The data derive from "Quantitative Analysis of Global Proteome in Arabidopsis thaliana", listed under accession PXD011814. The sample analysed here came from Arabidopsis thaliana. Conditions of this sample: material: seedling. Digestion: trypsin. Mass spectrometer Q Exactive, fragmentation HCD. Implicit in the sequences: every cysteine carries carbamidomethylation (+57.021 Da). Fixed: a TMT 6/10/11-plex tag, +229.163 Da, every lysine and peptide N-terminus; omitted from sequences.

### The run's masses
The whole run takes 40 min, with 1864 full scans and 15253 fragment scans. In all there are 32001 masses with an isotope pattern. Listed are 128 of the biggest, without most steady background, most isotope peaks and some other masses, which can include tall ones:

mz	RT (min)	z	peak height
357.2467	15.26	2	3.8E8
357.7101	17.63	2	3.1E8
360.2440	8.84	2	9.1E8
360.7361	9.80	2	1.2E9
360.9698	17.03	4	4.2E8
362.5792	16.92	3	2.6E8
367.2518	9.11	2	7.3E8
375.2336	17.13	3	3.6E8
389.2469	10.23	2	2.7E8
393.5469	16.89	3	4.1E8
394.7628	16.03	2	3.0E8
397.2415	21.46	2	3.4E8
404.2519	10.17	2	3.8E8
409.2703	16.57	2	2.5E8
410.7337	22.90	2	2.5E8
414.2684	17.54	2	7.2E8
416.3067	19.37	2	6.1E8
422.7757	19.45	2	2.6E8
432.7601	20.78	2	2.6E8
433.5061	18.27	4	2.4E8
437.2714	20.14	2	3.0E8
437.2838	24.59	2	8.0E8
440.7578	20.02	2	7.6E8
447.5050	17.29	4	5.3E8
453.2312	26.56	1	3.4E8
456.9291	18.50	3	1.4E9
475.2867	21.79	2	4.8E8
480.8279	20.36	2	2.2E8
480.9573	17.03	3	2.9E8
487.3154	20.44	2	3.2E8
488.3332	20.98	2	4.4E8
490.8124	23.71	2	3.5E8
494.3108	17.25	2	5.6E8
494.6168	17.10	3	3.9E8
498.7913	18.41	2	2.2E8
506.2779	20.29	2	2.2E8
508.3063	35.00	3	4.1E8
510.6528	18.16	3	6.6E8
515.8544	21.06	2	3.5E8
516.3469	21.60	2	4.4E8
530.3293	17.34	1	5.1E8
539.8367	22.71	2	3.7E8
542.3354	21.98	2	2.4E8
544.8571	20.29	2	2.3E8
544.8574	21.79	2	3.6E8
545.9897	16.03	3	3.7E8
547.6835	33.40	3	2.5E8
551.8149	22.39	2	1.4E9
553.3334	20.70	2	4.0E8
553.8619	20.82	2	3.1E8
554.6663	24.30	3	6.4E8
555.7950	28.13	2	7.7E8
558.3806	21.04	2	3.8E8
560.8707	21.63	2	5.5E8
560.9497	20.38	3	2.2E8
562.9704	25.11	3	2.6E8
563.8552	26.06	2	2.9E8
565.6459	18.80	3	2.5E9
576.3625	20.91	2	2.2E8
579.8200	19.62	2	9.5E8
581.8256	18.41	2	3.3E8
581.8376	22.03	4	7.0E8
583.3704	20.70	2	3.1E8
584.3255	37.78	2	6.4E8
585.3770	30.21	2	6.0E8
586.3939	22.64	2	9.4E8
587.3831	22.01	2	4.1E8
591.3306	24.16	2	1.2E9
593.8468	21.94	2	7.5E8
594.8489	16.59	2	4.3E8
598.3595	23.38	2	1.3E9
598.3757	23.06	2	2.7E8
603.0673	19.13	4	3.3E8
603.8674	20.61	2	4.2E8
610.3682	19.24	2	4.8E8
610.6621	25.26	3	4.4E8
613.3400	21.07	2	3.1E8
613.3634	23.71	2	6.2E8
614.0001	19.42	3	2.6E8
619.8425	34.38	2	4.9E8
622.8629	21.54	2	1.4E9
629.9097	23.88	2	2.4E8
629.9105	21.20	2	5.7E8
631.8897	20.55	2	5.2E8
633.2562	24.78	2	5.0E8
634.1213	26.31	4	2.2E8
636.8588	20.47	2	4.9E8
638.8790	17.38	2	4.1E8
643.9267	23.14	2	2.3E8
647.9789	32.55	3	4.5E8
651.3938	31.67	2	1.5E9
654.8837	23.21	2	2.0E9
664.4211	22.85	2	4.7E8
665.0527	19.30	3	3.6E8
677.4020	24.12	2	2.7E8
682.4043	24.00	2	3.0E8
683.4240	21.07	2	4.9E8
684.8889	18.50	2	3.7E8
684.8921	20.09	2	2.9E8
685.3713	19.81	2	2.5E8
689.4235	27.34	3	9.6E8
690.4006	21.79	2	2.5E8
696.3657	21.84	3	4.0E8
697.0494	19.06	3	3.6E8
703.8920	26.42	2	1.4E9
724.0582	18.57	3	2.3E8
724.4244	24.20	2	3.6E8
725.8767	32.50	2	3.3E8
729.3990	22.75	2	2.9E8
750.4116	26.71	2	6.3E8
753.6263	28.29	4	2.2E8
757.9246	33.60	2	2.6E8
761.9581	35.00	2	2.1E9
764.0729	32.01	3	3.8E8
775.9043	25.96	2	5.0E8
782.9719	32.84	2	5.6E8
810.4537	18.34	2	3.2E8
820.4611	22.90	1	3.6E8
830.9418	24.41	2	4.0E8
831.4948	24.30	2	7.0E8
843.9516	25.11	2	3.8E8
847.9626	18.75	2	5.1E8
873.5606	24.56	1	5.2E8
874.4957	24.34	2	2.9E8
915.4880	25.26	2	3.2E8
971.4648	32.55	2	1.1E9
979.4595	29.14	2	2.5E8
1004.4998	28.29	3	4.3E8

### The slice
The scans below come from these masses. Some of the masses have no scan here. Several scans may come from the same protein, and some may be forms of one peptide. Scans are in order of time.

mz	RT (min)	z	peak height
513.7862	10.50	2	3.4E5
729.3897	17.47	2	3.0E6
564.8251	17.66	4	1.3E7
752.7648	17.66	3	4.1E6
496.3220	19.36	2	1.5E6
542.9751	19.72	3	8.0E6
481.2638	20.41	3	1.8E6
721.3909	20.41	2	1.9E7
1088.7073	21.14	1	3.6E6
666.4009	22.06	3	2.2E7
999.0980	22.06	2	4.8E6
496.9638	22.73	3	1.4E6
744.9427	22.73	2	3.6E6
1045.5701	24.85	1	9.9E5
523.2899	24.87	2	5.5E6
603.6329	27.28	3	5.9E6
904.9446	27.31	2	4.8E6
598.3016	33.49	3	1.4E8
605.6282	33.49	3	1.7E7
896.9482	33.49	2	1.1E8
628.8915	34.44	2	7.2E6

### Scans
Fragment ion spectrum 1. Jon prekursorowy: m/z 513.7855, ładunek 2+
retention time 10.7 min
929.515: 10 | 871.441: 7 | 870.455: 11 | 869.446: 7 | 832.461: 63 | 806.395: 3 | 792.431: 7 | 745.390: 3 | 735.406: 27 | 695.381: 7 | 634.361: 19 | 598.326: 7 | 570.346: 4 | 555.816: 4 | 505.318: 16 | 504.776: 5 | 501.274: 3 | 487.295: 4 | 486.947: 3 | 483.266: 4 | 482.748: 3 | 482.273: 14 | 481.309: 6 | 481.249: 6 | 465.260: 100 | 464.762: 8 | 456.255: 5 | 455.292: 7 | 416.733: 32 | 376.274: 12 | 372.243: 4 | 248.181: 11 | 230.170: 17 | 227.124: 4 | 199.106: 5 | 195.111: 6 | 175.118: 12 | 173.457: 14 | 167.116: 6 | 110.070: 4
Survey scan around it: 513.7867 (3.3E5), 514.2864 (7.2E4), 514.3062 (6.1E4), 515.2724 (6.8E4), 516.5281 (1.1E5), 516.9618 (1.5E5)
Best hit: no peptide assigned

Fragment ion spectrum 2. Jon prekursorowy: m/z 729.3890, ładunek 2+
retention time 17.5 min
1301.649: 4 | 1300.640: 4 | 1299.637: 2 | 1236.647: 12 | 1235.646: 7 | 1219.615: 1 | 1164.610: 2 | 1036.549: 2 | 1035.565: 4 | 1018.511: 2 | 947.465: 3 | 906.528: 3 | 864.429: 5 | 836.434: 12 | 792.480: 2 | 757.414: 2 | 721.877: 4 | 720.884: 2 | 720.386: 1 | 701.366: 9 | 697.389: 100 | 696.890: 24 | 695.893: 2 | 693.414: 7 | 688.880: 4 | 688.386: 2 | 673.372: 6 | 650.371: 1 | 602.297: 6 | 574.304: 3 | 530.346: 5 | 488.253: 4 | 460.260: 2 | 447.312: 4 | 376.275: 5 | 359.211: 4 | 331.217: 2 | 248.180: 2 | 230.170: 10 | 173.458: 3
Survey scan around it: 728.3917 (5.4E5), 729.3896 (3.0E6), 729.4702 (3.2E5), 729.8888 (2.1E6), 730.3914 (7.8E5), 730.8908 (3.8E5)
Best hit: EENVYM(+15.99)AK
Conf.: very strong
Alternative assignments: none in contention
Ion assignments: precursor-CH4SO²⁺ = 697.389; a5 = 836.434; whole tag = 230.170; b4 = 701.366; y4-CH4SO = 693.414; a4 = 673.372; b3 = 602.297; b5 = 864.429; y3-CH4SO = 530.346; y1 = 376.275; b2 = 488.253; y2 = 447.312; b1 = 359.211; y7-CH4SO = 1035.565; b6-CH4SO = 947.465; y6-CH4SO = 906.528; a3 = 574.304; y5-CH4SO = 792.480; precursor-H2O²⁺ isotope = 720.884; a1 = 331.217; y4 = 757.414; a2 = 460.260; precursor-H2O²⁺ = 720.386

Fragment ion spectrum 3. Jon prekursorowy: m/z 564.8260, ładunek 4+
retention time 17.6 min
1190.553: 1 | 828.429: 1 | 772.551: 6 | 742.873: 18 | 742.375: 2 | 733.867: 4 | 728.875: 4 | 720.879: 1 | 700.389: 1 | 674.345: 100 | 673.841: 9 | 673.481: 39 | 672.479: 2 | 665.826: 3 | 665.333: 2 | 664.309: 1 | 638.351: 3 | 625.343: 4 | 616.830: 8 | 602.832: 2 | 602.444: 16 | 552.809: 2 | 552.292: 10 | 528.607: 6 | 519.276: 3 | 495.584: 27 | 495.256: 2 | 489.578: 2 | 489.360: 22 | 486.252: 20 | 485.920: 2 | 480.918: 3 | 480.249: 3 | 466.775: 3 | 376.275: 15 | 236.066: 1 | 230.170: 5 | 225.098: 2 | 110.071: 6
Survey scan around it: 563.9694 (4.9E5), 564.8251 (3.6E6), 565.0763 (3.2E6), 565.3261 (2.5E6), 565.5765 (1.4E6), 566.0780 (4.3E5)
Best hit: EESKGNEDHVAIIK
Conf.: very strong
Alternative assignments: none in contention
Ion assignments: b8²⁺ = 674.345; y4 = 673.481; b9³⁺ = 495.584; y2 = 489.360; b9²⁺ = 742.873; y3 = 602.444; y1 = 376.275; b7²⁺ = 616.830; H immonium = 110.071; y5 = 772.551; b10³⁺ = 528.607; whole tag = 230.170; b9-H2O²⁺ = 733.867; b8-NH3²⁺ = 665.826; b4²⁺ = 466.775; b8-H2O²⁺ = 665.333

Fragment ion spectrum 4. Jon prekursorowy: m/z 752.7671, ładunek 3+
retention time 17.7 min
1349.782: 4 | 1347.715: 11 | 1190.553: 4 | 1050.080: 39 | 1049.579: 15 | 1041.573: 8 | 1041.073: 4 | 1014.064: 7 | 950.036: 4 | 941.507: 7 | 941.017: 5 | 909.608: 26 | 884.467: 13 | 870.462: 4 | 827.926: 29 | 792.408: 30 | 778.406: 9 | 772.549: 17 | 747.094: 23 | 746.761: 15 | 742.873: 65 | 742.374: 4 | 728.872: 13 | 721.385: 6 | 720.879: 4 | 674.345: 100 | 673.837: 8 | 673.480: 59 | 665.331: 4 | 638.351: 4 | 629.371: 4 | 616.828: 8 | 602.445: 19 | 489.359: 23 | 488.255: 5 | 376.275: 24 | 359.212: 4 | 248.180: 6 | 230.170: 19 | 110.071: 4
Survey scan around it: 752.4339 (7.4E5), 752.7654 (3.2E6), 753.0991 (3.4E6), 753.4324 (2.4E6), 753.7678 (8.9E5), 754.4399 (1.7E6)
Same neutral mass as scan 3, in a different charge state and at about the same time. The peaks in common include scan 3's b7²⁺, b8²⁺, b9²⁺, y1, y2, y3, y4 and y5.
Best hit: EESKGNEDHVAIIK
Conf.: very strong
Alternative assignments: none in contention
Ion assignments: b8²⁺ = 674.345; b9²⁺ = 742.873; y4 = 673.480; b10²⁺ = 792.408; b11²⁺ = 827.926; y6 = 909.608; y1 = 376.275; precursor-NH3³⁺ = 747.094; y2 = 489.359; y3 = 602.445; whole tag = 230.170; y5 = 772.549; precursor-H2O³⁺ = 746.761; b12²⁺ = 884.467; b7²⁺ = 616.828; b2 = 488.255; b13²⁺ = 941.017; b1 = 359.212; b8-H2O²⁺ = 665.331; H immonium = 110.071

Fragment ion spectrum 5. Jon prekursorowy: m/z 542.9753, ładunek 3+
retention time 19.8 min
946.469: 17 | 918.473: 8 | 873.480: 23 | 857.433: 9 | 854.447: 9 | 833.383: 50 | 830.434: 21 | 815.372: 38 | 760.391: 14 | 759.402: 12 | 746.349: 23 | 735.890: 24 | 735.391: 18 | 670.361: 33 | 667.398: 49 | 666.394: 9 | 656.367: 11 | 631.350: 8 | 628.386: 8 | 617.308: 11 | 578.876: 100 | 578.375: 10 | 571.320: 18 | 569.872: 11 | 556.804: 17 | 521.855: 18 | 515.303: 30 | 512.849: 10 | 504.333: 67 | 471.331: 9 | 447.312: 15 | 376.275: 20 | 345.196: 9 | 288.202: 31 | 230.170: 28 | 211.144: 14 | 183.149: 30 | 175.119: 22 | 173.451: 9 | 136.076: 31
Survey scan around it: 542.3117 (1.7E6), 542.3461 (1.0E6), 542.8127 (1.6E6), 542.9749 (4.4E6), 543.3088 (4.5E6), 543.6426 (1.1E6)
Best hit: LGDLQSGRPGEIR
Conf.: strong
Alternative assignments: none in contention
Ion assignments: b11²⁺ = 670.361; y2 = 288.202; b3 = 515.303; whole tag = 230.170; y1 = 175.119; y5 = 571.320; y8-NH3 = 854.447; b4 = 628.386

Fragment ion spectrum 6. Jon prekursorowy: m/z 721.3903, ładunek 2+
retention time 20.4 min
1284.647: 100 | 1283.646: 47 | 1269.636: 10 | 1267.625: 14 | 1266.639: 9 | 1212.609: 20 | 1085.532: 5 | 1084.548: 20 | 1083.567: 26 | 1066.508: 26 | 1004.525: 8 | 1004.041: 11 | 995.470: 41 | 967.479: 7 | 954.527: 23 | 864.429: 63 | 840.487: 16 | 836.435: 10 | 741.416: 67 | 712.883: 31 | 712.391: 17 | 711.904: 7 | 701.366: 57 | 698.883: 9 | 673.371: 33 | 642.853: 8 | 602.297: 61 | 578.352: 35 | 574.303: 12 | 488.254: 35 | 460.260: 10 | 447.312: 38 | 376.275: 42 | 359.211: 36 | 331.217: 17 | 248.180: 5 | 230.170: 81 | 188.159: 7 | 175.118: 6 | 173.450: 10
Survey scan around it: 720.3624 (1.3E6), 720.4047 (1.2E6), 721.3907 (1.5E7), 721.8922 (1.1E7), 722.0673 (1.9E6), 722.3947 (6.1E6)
Against scan 2, the neutral mass is about 16.00 Da lighter. Shared peaks include that scan's b1, b2, b3, b4, b5, y1 and y2. Moved by the same mass: scan 2's y4 to 741.416.
Best hit: EENVYMAK
Conf.: very strong
Alternative assignments: none in contention
Ion assignments: whole tag = 230.170; y4 = 741.416; b5 = 864.429; b3 = 602.297; b4 = 701.366; y1 = 376.275; b6 = 995.470; y2 = 447.312; b1 = 359.211; y3 = 578.352; b2 = 488.254; a4 = 673.371; precursor-NH3²⁺ = 712.883; y7 = 1083.567; b7 = 1066.508; y6 = 954.527; precursor-H2O²⁺ = 712.391; a1 = 331.217; y5 = 840.487; a3 = 574.303; a2 = 460.260; a5 = 836.435; a6 = 967.479

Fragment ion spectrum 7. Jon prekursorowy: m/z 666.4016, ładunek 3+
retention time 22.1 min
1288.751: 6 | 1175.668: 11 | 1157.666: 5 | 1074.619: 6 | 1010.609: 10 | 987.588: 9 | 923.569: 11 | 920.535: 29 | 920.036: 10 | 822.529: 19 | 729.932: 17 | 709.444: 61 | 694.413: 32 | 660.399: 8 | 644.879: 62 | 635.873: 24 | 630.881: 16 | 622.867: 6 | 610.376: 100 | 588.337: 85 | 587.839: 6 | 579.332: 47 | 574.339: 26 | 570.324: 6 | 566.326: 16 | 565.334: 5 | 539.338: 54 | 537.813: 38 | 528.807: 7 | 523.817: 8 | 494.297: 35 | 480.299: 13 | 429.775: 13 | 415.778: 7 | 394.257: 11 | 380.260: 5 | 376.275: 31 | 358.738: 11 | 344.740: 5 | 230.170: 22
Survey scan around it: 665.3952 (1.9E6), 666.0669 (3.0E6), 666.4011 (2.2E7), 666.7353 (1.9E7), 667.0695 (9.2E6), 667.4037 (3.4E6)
Best hit: KEAAESTLVAYK
Conf.: very strong
Alternative assignments: none in contention
Ion assignments: y3 = 610.376; b7²⁺ = 588.337; b8²⁺ = 644.879; y4 = 709.444; y2 = 539.338; b7-H2O²⁺ = 579.332; b6²⁺ = 537.813; b5²⁺ = 494.297; b9²⁺ = 694.413; y1 = 376.275; b8-H2O²⁺ = 635.873; whole tag = 230.170; y5 = 822.529; b10²⁺ = 729.932; b4²⁺ = 429.775; b7 = 1175.668; y6 = 923.569; b2²⁺ = 358.738; b3²⁺ = 394.257; y7 = 1010.609; b5 = 987.588; precursor-H2O³⁺ = 660.399; b6-H2O²⁺ = 528.807; b6 = 1074.619; b8 = 1288.751; y8²⁺ = 570.324; b7-H2O = 1157.666

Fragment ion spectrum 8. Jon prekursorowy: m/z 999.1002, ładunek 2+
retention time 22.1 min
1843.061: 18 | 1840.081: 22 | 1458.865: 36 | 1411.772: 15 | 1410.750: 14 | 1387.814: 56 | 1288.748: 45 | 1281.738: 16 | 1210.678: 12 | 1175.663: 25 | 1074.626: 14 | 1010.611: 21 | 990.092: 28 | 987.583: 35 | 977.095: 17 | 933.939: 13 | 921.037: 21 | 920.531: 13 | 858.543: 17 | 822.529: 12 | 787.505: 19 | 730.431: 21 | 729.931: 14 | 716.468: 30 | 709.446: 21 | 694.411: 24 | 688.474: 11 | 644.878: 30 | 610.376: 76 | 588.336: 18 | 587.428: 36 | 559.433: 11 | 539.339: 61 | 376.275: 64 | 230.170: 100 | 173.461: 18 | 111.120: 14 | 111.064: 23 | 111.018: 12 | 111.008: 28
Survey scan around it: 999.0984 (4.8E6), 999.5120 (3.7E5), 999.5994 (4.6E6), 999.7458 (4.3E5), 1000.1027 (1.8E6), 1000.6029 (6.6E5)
Same neutral mass as scan 7, at another charge and at about the same time. Recurring here: scan 7's b9²⁺, b10²⁺, y1, y2, y3, y4, y5 and y7.
Best hit: KEAAESTLVAYK
Conf.: very strong
Alternative assignments: none in contention
Ion assignments: whole tag = 230.170; y3 = 610.376; y1 = 376.275; y2 = 539.339; b9 = 1387.814; b8 = 1288.748; b1 = 587.428; b10 = 1458.865; b5 = 987.583; b8²⁺ = 644.878; b2 = 716.468; precursor-H2O²⁺ = 990.092; b7 = 1175.663; b9²⁺ = 694.411; y4 = 709.446; y7 = 1010.611; b10²⁺ isotope = 730.431; b3 = 787.505; b7²⁺ = 588.336; b4 = 858.543; b6 = 1074.626; y11 = 1410.750; b10²⁺ = 729.931; y9 = 1210.678; y5 = 822.529; a2 = 688.474; a1 = 559.433

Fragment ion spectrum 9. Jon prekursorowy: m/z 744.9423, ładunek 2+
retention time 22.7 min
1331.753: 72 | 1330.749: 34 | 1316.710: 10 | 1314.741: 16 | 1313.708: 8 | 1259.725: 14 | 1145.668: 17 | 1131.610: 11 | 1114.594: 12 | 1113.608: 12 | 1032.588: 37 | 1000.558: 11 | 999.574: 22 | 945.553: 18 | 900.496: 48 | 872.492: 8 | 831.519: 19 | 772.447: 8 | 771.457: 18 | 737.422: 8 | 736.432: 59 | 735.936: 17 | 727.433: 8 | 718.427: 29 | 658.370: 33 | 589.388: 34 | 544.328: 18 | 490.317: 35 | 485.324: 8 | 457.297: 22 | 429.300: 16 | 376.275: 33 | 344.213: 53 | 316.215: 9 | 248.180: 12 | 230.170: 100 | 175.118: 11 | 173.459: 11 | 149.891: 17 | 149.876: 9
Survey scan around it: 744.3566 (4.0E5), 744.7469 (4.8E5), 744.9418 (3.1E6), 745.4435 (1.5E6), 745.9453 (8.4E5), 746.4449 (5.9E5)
Best hit: NLSNLEVNK
Conf.: very strong
Alternative assignments: none in contention
Ion assignments: whole tag = 230.170; precursor-NH3²⁺ = 736.432; b1 = 344.213; b6 = 900.496; y7 = 1032.588; y2 = 490.317; y3 = 589.388; y1 = 376.275; b4 = 658.370; y4 = 718.427; b2 = 457.297; b7 = 999.574; y5 = 831.519; y6 = 945.553; b3 = 544.328; b5 = 771.457; y8 = 1145.668; precursor-H2O²⁺ = 735.936; a2 = 429.300; b8 = 1113.608; a1 = 316.215

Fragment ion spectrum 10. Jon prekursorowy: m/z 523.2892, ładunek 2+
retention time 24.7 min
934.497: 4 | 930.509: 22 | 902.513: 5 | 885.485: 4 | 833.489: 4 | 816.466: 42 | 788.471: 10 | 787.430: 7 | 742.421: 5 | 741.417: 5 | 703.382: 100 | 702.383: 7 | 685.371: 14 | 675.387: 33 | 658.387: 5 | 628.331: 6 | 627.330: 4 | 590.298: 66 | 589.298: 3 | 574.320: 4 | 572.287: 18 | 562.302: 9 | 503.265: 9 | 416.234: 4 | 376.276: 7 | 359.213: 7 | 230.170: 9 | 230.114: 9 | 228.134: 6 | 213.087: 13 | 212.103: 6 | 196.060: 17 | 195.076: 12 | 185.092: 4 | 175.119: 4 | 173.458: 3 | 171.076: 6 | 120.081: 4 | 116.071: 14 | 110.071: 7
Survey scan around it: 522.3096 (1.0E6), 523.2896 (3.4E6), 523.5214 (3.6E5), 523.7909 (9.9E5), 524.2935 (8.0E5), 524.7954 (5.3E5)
Best hit: EGSSLLNP
Conf.: very strong
Alternative assignments: none in contention
Ion assignments: b5 = 703.382; b4 = 590.298; b6 = 816.466; a5 = 675.387; b7 = 930.509; b4-H2O = 572.287; y1 = 116.071; b5-H2O = 685.371; y2-NH3 = 213.087; a6 = 788.471; a4 = 562.302; whole tag = 230.170; b3 = 503.265; y2 = 230.114; b1 = 359.213; int. LN = 228.134; y2-H2O = 212.103; a7 = 902.513; b2 = 416.234

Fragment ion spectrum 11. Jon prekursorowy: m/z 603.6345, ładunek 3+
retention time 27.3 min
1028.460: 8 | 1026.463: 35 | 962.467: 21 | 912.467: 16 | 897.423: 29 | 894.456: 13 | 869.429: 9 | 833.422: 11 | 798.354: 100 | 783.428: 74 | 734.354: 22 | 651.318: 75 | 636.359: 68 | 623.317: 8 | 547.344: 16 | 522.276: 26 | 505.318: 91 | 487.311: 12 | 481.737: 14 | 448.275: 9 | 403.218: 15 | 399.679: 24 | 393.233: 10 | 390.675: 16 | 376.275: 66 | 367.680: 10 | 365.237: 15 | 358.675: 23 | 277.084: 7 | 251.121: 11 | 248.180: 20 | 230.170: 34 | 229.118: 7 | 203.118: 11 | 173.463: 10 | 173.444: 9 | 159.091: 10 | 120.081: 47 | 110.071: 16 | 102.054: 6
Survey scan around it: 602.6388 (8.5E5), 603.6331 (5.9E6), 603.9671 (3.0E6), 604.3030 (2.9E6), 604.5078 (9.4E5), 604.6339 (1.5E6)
Best hit: YEEM(+15.99)VEFMEK
Conf.: very strong
Alternative assignments: none in contention
Ion assignments: b4 = 798.354; y2 = 505.318; b3 = 651.318; y4 = 783.428; y3 = 636.359; y1 = 376.275; F immonium = 120.081; b6 = 1026.463; whole tag = 230.170; b5 = 897.423; b2 = 522.276; b4-CH4SO = 734.354; b6-CH4SO = 962.467; y5 = 912.467; a1 = 365.237; y5-H2O = 894.456; y2-H2O = 487.311; b5-CH4SO = 833.422; b1 = 393.233; a5 = 869.429; int. VE = 229.118; int. EM(+15.99) = 277.084; E immonium = 102.054

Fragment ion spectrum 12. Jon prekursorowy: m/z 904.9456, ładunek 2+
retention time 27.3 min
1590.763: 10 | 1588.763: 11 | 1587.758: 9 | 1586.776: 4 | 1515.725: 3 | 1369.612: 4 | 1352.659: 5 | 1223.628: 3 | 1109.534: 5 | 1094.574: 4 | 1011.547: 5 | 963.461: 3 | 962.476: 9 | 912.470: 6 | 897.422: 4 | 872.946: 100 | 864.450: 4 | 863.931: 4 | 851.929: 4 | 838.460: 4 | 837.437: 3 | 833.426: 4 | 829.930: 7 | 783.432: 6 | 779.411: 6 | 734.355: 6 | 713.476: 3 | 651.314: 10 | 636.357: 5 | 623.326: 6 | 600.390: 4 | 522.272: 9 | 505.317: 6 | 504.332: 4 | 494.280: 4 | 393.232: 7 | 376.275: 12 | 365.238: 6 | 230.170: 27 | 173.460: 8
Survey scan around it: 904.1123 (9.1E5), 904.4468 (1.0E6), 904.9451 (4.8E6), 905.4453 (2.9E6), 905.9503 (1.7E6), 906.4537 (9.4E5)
Same neutral mass as scan 11, at another charge and at about the same time. Shared peaks include scan 11's b2, b3, b5, y1, y2, y3, y4 and y5.
Best hit: YEEM(+15.99)VEFMEK
Conf.: very strong
Alternative assignments: none in contention
Ion assignments: precursor-CH4SO²⁺ = 872.946; whole tag = 230.170; y1 = 376.275; b3 = 651.314; b2 = 522.272; b1 = 393.232; y4 = 783.432; y2 = 505.317; a1 = 365.238; y5 = 912.470; a3 = 623.326; b4-CH4SO = 734.355; y6 = 1011.547; y3 = 636.357; b7-CH4SO = 1109.534; y9-CH4SO = 1352.659; a2 = 494.280; y7-CH4SO = 1094.574; b5 = 897.422; b5-CH4SO = 833.426; b9-CH4SO = 1369.612

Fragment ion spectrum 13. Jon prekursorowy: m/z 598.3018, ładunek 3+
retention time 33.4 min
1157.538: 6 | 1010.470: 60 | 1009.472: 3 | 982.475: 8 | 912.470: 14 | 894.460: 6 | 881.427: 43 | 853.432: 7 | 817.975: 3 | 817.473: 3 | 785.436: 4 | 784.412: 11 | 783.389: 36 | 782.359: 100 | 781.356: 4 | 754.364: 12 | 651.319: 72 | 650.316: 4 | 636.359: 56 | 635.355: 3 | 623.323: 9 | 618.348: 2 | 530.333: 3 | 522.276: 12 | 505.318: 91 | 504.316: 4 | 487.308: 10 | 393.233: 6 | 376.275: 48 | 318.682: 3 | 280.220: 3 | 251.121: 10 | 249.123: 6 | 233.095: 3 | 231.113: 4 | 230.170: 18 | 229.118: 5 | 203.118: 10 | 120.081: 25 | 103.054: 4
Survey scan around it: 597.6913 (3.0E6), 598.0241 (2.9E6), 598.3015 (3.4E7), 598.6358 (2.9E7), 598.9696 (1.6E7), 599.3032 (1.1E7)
Compared with scan 12, this peptide measures about 15.99 Da lighter. The peaks in common include scan 12's b1, b2, b3, y1, y2, y3 and y5. Moved by the same mass: scan 12's b5 to 881.427.
Best hit: YEEMVEFMEK
Conf.: very strong
Alternative assignments: none in contention
Ion assignments: b4 = 782.359; y2 = 505.318; b3 = 651.319; b6 = 1010.470; y3 = 636.359; y1 = 376.275; b5 = 881.427; F immonium = 120.081; whole tag = 230.170; y5 = 912.470; a4 = 754.364; b2 = 522.276; y2-H2O = 487.308; a3 = 623.323; a6 = 982.475; a5 = 853.432; b7 = 1157.538; b1 = 393.233; y5-H2O = 894.460; int. VE = 229.118; y3²⁺ = 318.682; y3-H2O = 618.348

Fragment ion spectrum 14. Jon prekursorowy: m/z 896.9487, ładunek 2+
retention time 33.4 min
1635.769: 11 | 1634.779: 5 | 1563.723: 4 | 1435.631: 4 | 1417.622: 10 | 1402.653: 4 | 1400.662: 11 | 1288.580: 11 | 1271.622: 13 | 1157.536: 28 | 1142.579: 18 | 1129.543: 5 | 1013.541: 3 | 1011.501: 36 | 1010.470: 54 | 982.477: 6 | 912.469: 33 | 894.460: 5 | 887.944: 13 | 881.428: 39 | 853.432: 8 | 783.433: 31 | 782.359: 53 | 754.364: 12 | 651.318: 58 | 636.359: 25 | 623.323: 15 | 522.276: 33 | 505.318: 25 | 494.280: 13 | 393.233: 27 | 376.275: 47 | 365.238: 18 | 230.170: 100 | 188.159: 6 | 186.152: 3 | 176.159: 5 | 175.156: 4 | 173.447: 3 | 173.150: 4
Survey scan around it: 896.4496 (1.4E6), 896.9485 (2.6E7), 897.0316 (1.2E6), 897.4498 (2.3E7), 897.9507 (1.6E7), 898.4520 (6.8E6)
The same neutral mass as scan 13, at another charge and at about the same time. The peaks in common include that scan's b4, b5, b6, b7, y1, y2, y3 and y5.
Best hit: YEEMVEFMEK
Conf.: very strong
Alternative assignments: none in contention
Ion assignments: whole tag = 230.170; b3 = 651.318; b6 = 1010.470; b4 = 782.359; y1 = 376.275; b5 = 881.428; y5 = 912.469; b2 = 522.276; y4 = 783.433; b7 = 1157.536; b1 = 393.233; y2 = 505.318; y3 = 636.359; y7 = 1142.579; a1 = 365.238; a3 = 623.323; y8 = 1271.622; a2 = 494.280; precursor-H2O²⁺ = 887.944; a4 = 754.364; y9 = 1400.662; b8 = 1288.580; b9 = 1417.622; a5 = 853.432; a6 = 982.477; a7 = 1129.543; y5-H2O = 894.460

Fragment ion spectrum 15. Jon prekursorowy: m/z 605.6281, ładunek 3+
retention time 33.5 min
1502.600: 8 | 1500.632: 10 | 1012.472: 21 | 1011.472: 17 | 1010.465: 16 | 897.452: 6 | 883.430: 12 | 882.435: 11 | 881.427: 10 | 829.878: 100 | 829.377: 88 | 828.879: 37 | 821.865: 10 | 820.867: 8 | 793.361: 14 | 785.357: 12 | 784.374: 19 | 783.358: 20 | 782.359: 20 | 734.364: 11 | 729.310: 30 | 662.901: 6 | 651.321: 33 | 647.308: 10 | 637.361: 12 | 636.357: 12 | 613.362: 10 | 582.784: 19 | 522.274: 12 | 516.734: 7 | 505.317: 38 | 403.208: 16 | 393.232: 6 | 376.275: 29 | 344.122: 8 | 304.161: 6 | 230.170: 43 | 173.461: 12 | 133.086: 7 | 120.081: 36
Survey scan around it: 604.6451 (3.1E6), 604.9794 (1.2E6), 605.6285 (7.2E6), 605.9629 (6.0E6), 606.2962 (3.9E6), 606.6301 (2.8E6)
Best hit: not identified

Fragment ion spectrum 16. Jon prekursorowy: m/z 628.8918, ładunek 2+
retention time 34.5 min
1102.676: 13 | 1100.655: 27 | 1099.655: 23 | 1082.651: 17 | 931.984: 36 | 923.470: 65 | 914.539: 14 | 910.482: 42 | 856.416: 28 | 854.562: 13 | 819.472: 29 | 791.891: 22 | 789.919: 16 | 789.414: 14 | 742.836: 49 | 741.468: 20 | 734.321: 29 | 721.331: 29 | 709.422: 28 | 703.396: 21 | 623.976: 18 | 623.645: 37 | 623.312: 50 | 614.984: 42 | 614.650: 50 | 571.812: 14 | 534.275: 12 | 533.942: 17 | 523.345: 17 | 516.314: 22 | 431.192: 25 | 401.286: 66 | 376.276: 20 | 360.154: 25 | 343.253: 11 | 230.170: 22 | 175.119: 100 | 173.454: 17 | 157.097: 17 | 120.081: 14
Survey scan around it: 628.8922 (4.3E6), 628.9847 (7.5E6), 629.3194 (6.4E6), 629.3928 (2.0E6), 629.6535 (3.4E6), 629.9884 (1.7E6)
Best hit: LLGDILLDR
Conf.: strong
Alternative assignments: none in contention
Ion assignments: y1 = 175.119; whole tag = 230.170; y4 = 516.314; b5 = 741.468; b8 = 1082.651; y8 = 914.539; b6 = 854.562; b1 = 343.253

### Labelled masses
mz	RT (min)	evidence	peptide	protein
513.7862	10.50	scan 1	unlabelled	-
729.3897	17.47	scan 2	EENVYM(+15.99)AK	GRF3
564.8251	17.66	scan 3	EESKGNEDHVAIIK	GRF3
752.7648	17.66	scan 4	EESKGNEDHVAIIK	GRF3
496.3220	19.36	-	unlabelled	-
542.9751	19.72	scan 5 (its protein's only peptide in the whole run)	LGDLQSGRPGEIR	PER17 (rests on one peptide)
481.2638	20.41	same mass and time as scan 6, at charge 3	EENVYMAK	GRF3
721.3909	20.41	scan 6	EENVYMAK	GRF3
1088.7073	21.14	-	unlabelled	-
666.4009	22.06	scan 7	KEAAESTLVAYK	GRF3 (or a close relative)
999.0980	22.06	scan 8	KEAAESTLVAYK	GRF3 (or a close relative)
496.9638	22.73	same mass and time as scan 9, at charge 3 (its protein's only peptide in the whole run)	NLSNLEVNK	SOT11 (rests on one peptide)
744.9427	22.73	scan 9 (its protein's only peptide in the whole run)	NLSNLEVNK	SOT11 (rests on one peptide)
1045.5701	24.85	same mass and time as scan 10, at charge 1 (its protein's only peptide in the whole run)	EGSSLLNP	PAP1 (rests on one peptide)
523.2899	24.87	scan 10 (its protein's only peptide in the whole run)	EGSSLLNP	PAP1 (rests on one peptide)
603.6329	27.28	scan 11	YEEM(+15.99)VEFMEK	GRF3 (or a close relative)
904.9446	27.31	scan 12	YEEM(+15.99)VEFMEK	GRF3 (or a close relative)
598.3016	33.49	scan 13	YEEMVEFMEK	GRF3 (or a close relative)
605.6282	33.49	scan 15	unlabelled	-
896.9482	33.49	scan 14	YEEMVEFMEK	GRF3 (or a close relative)
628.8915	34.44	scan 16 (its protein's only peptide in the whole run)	LLGDILLDR	At4g17270 (or a close relative) (rests on one peptide)

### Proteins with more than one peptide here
- Scans 2, 3, 4, 6, 7, 8, 11, 12, 13 and 14: 4 peptides of 14-3-3-like protein GF14 psi (GRF3, P42644). These scans cover residues 5-12, 20-29, 72-85 and 144-155 of its 255 residues. 2 of the peptides could also come from a close relative.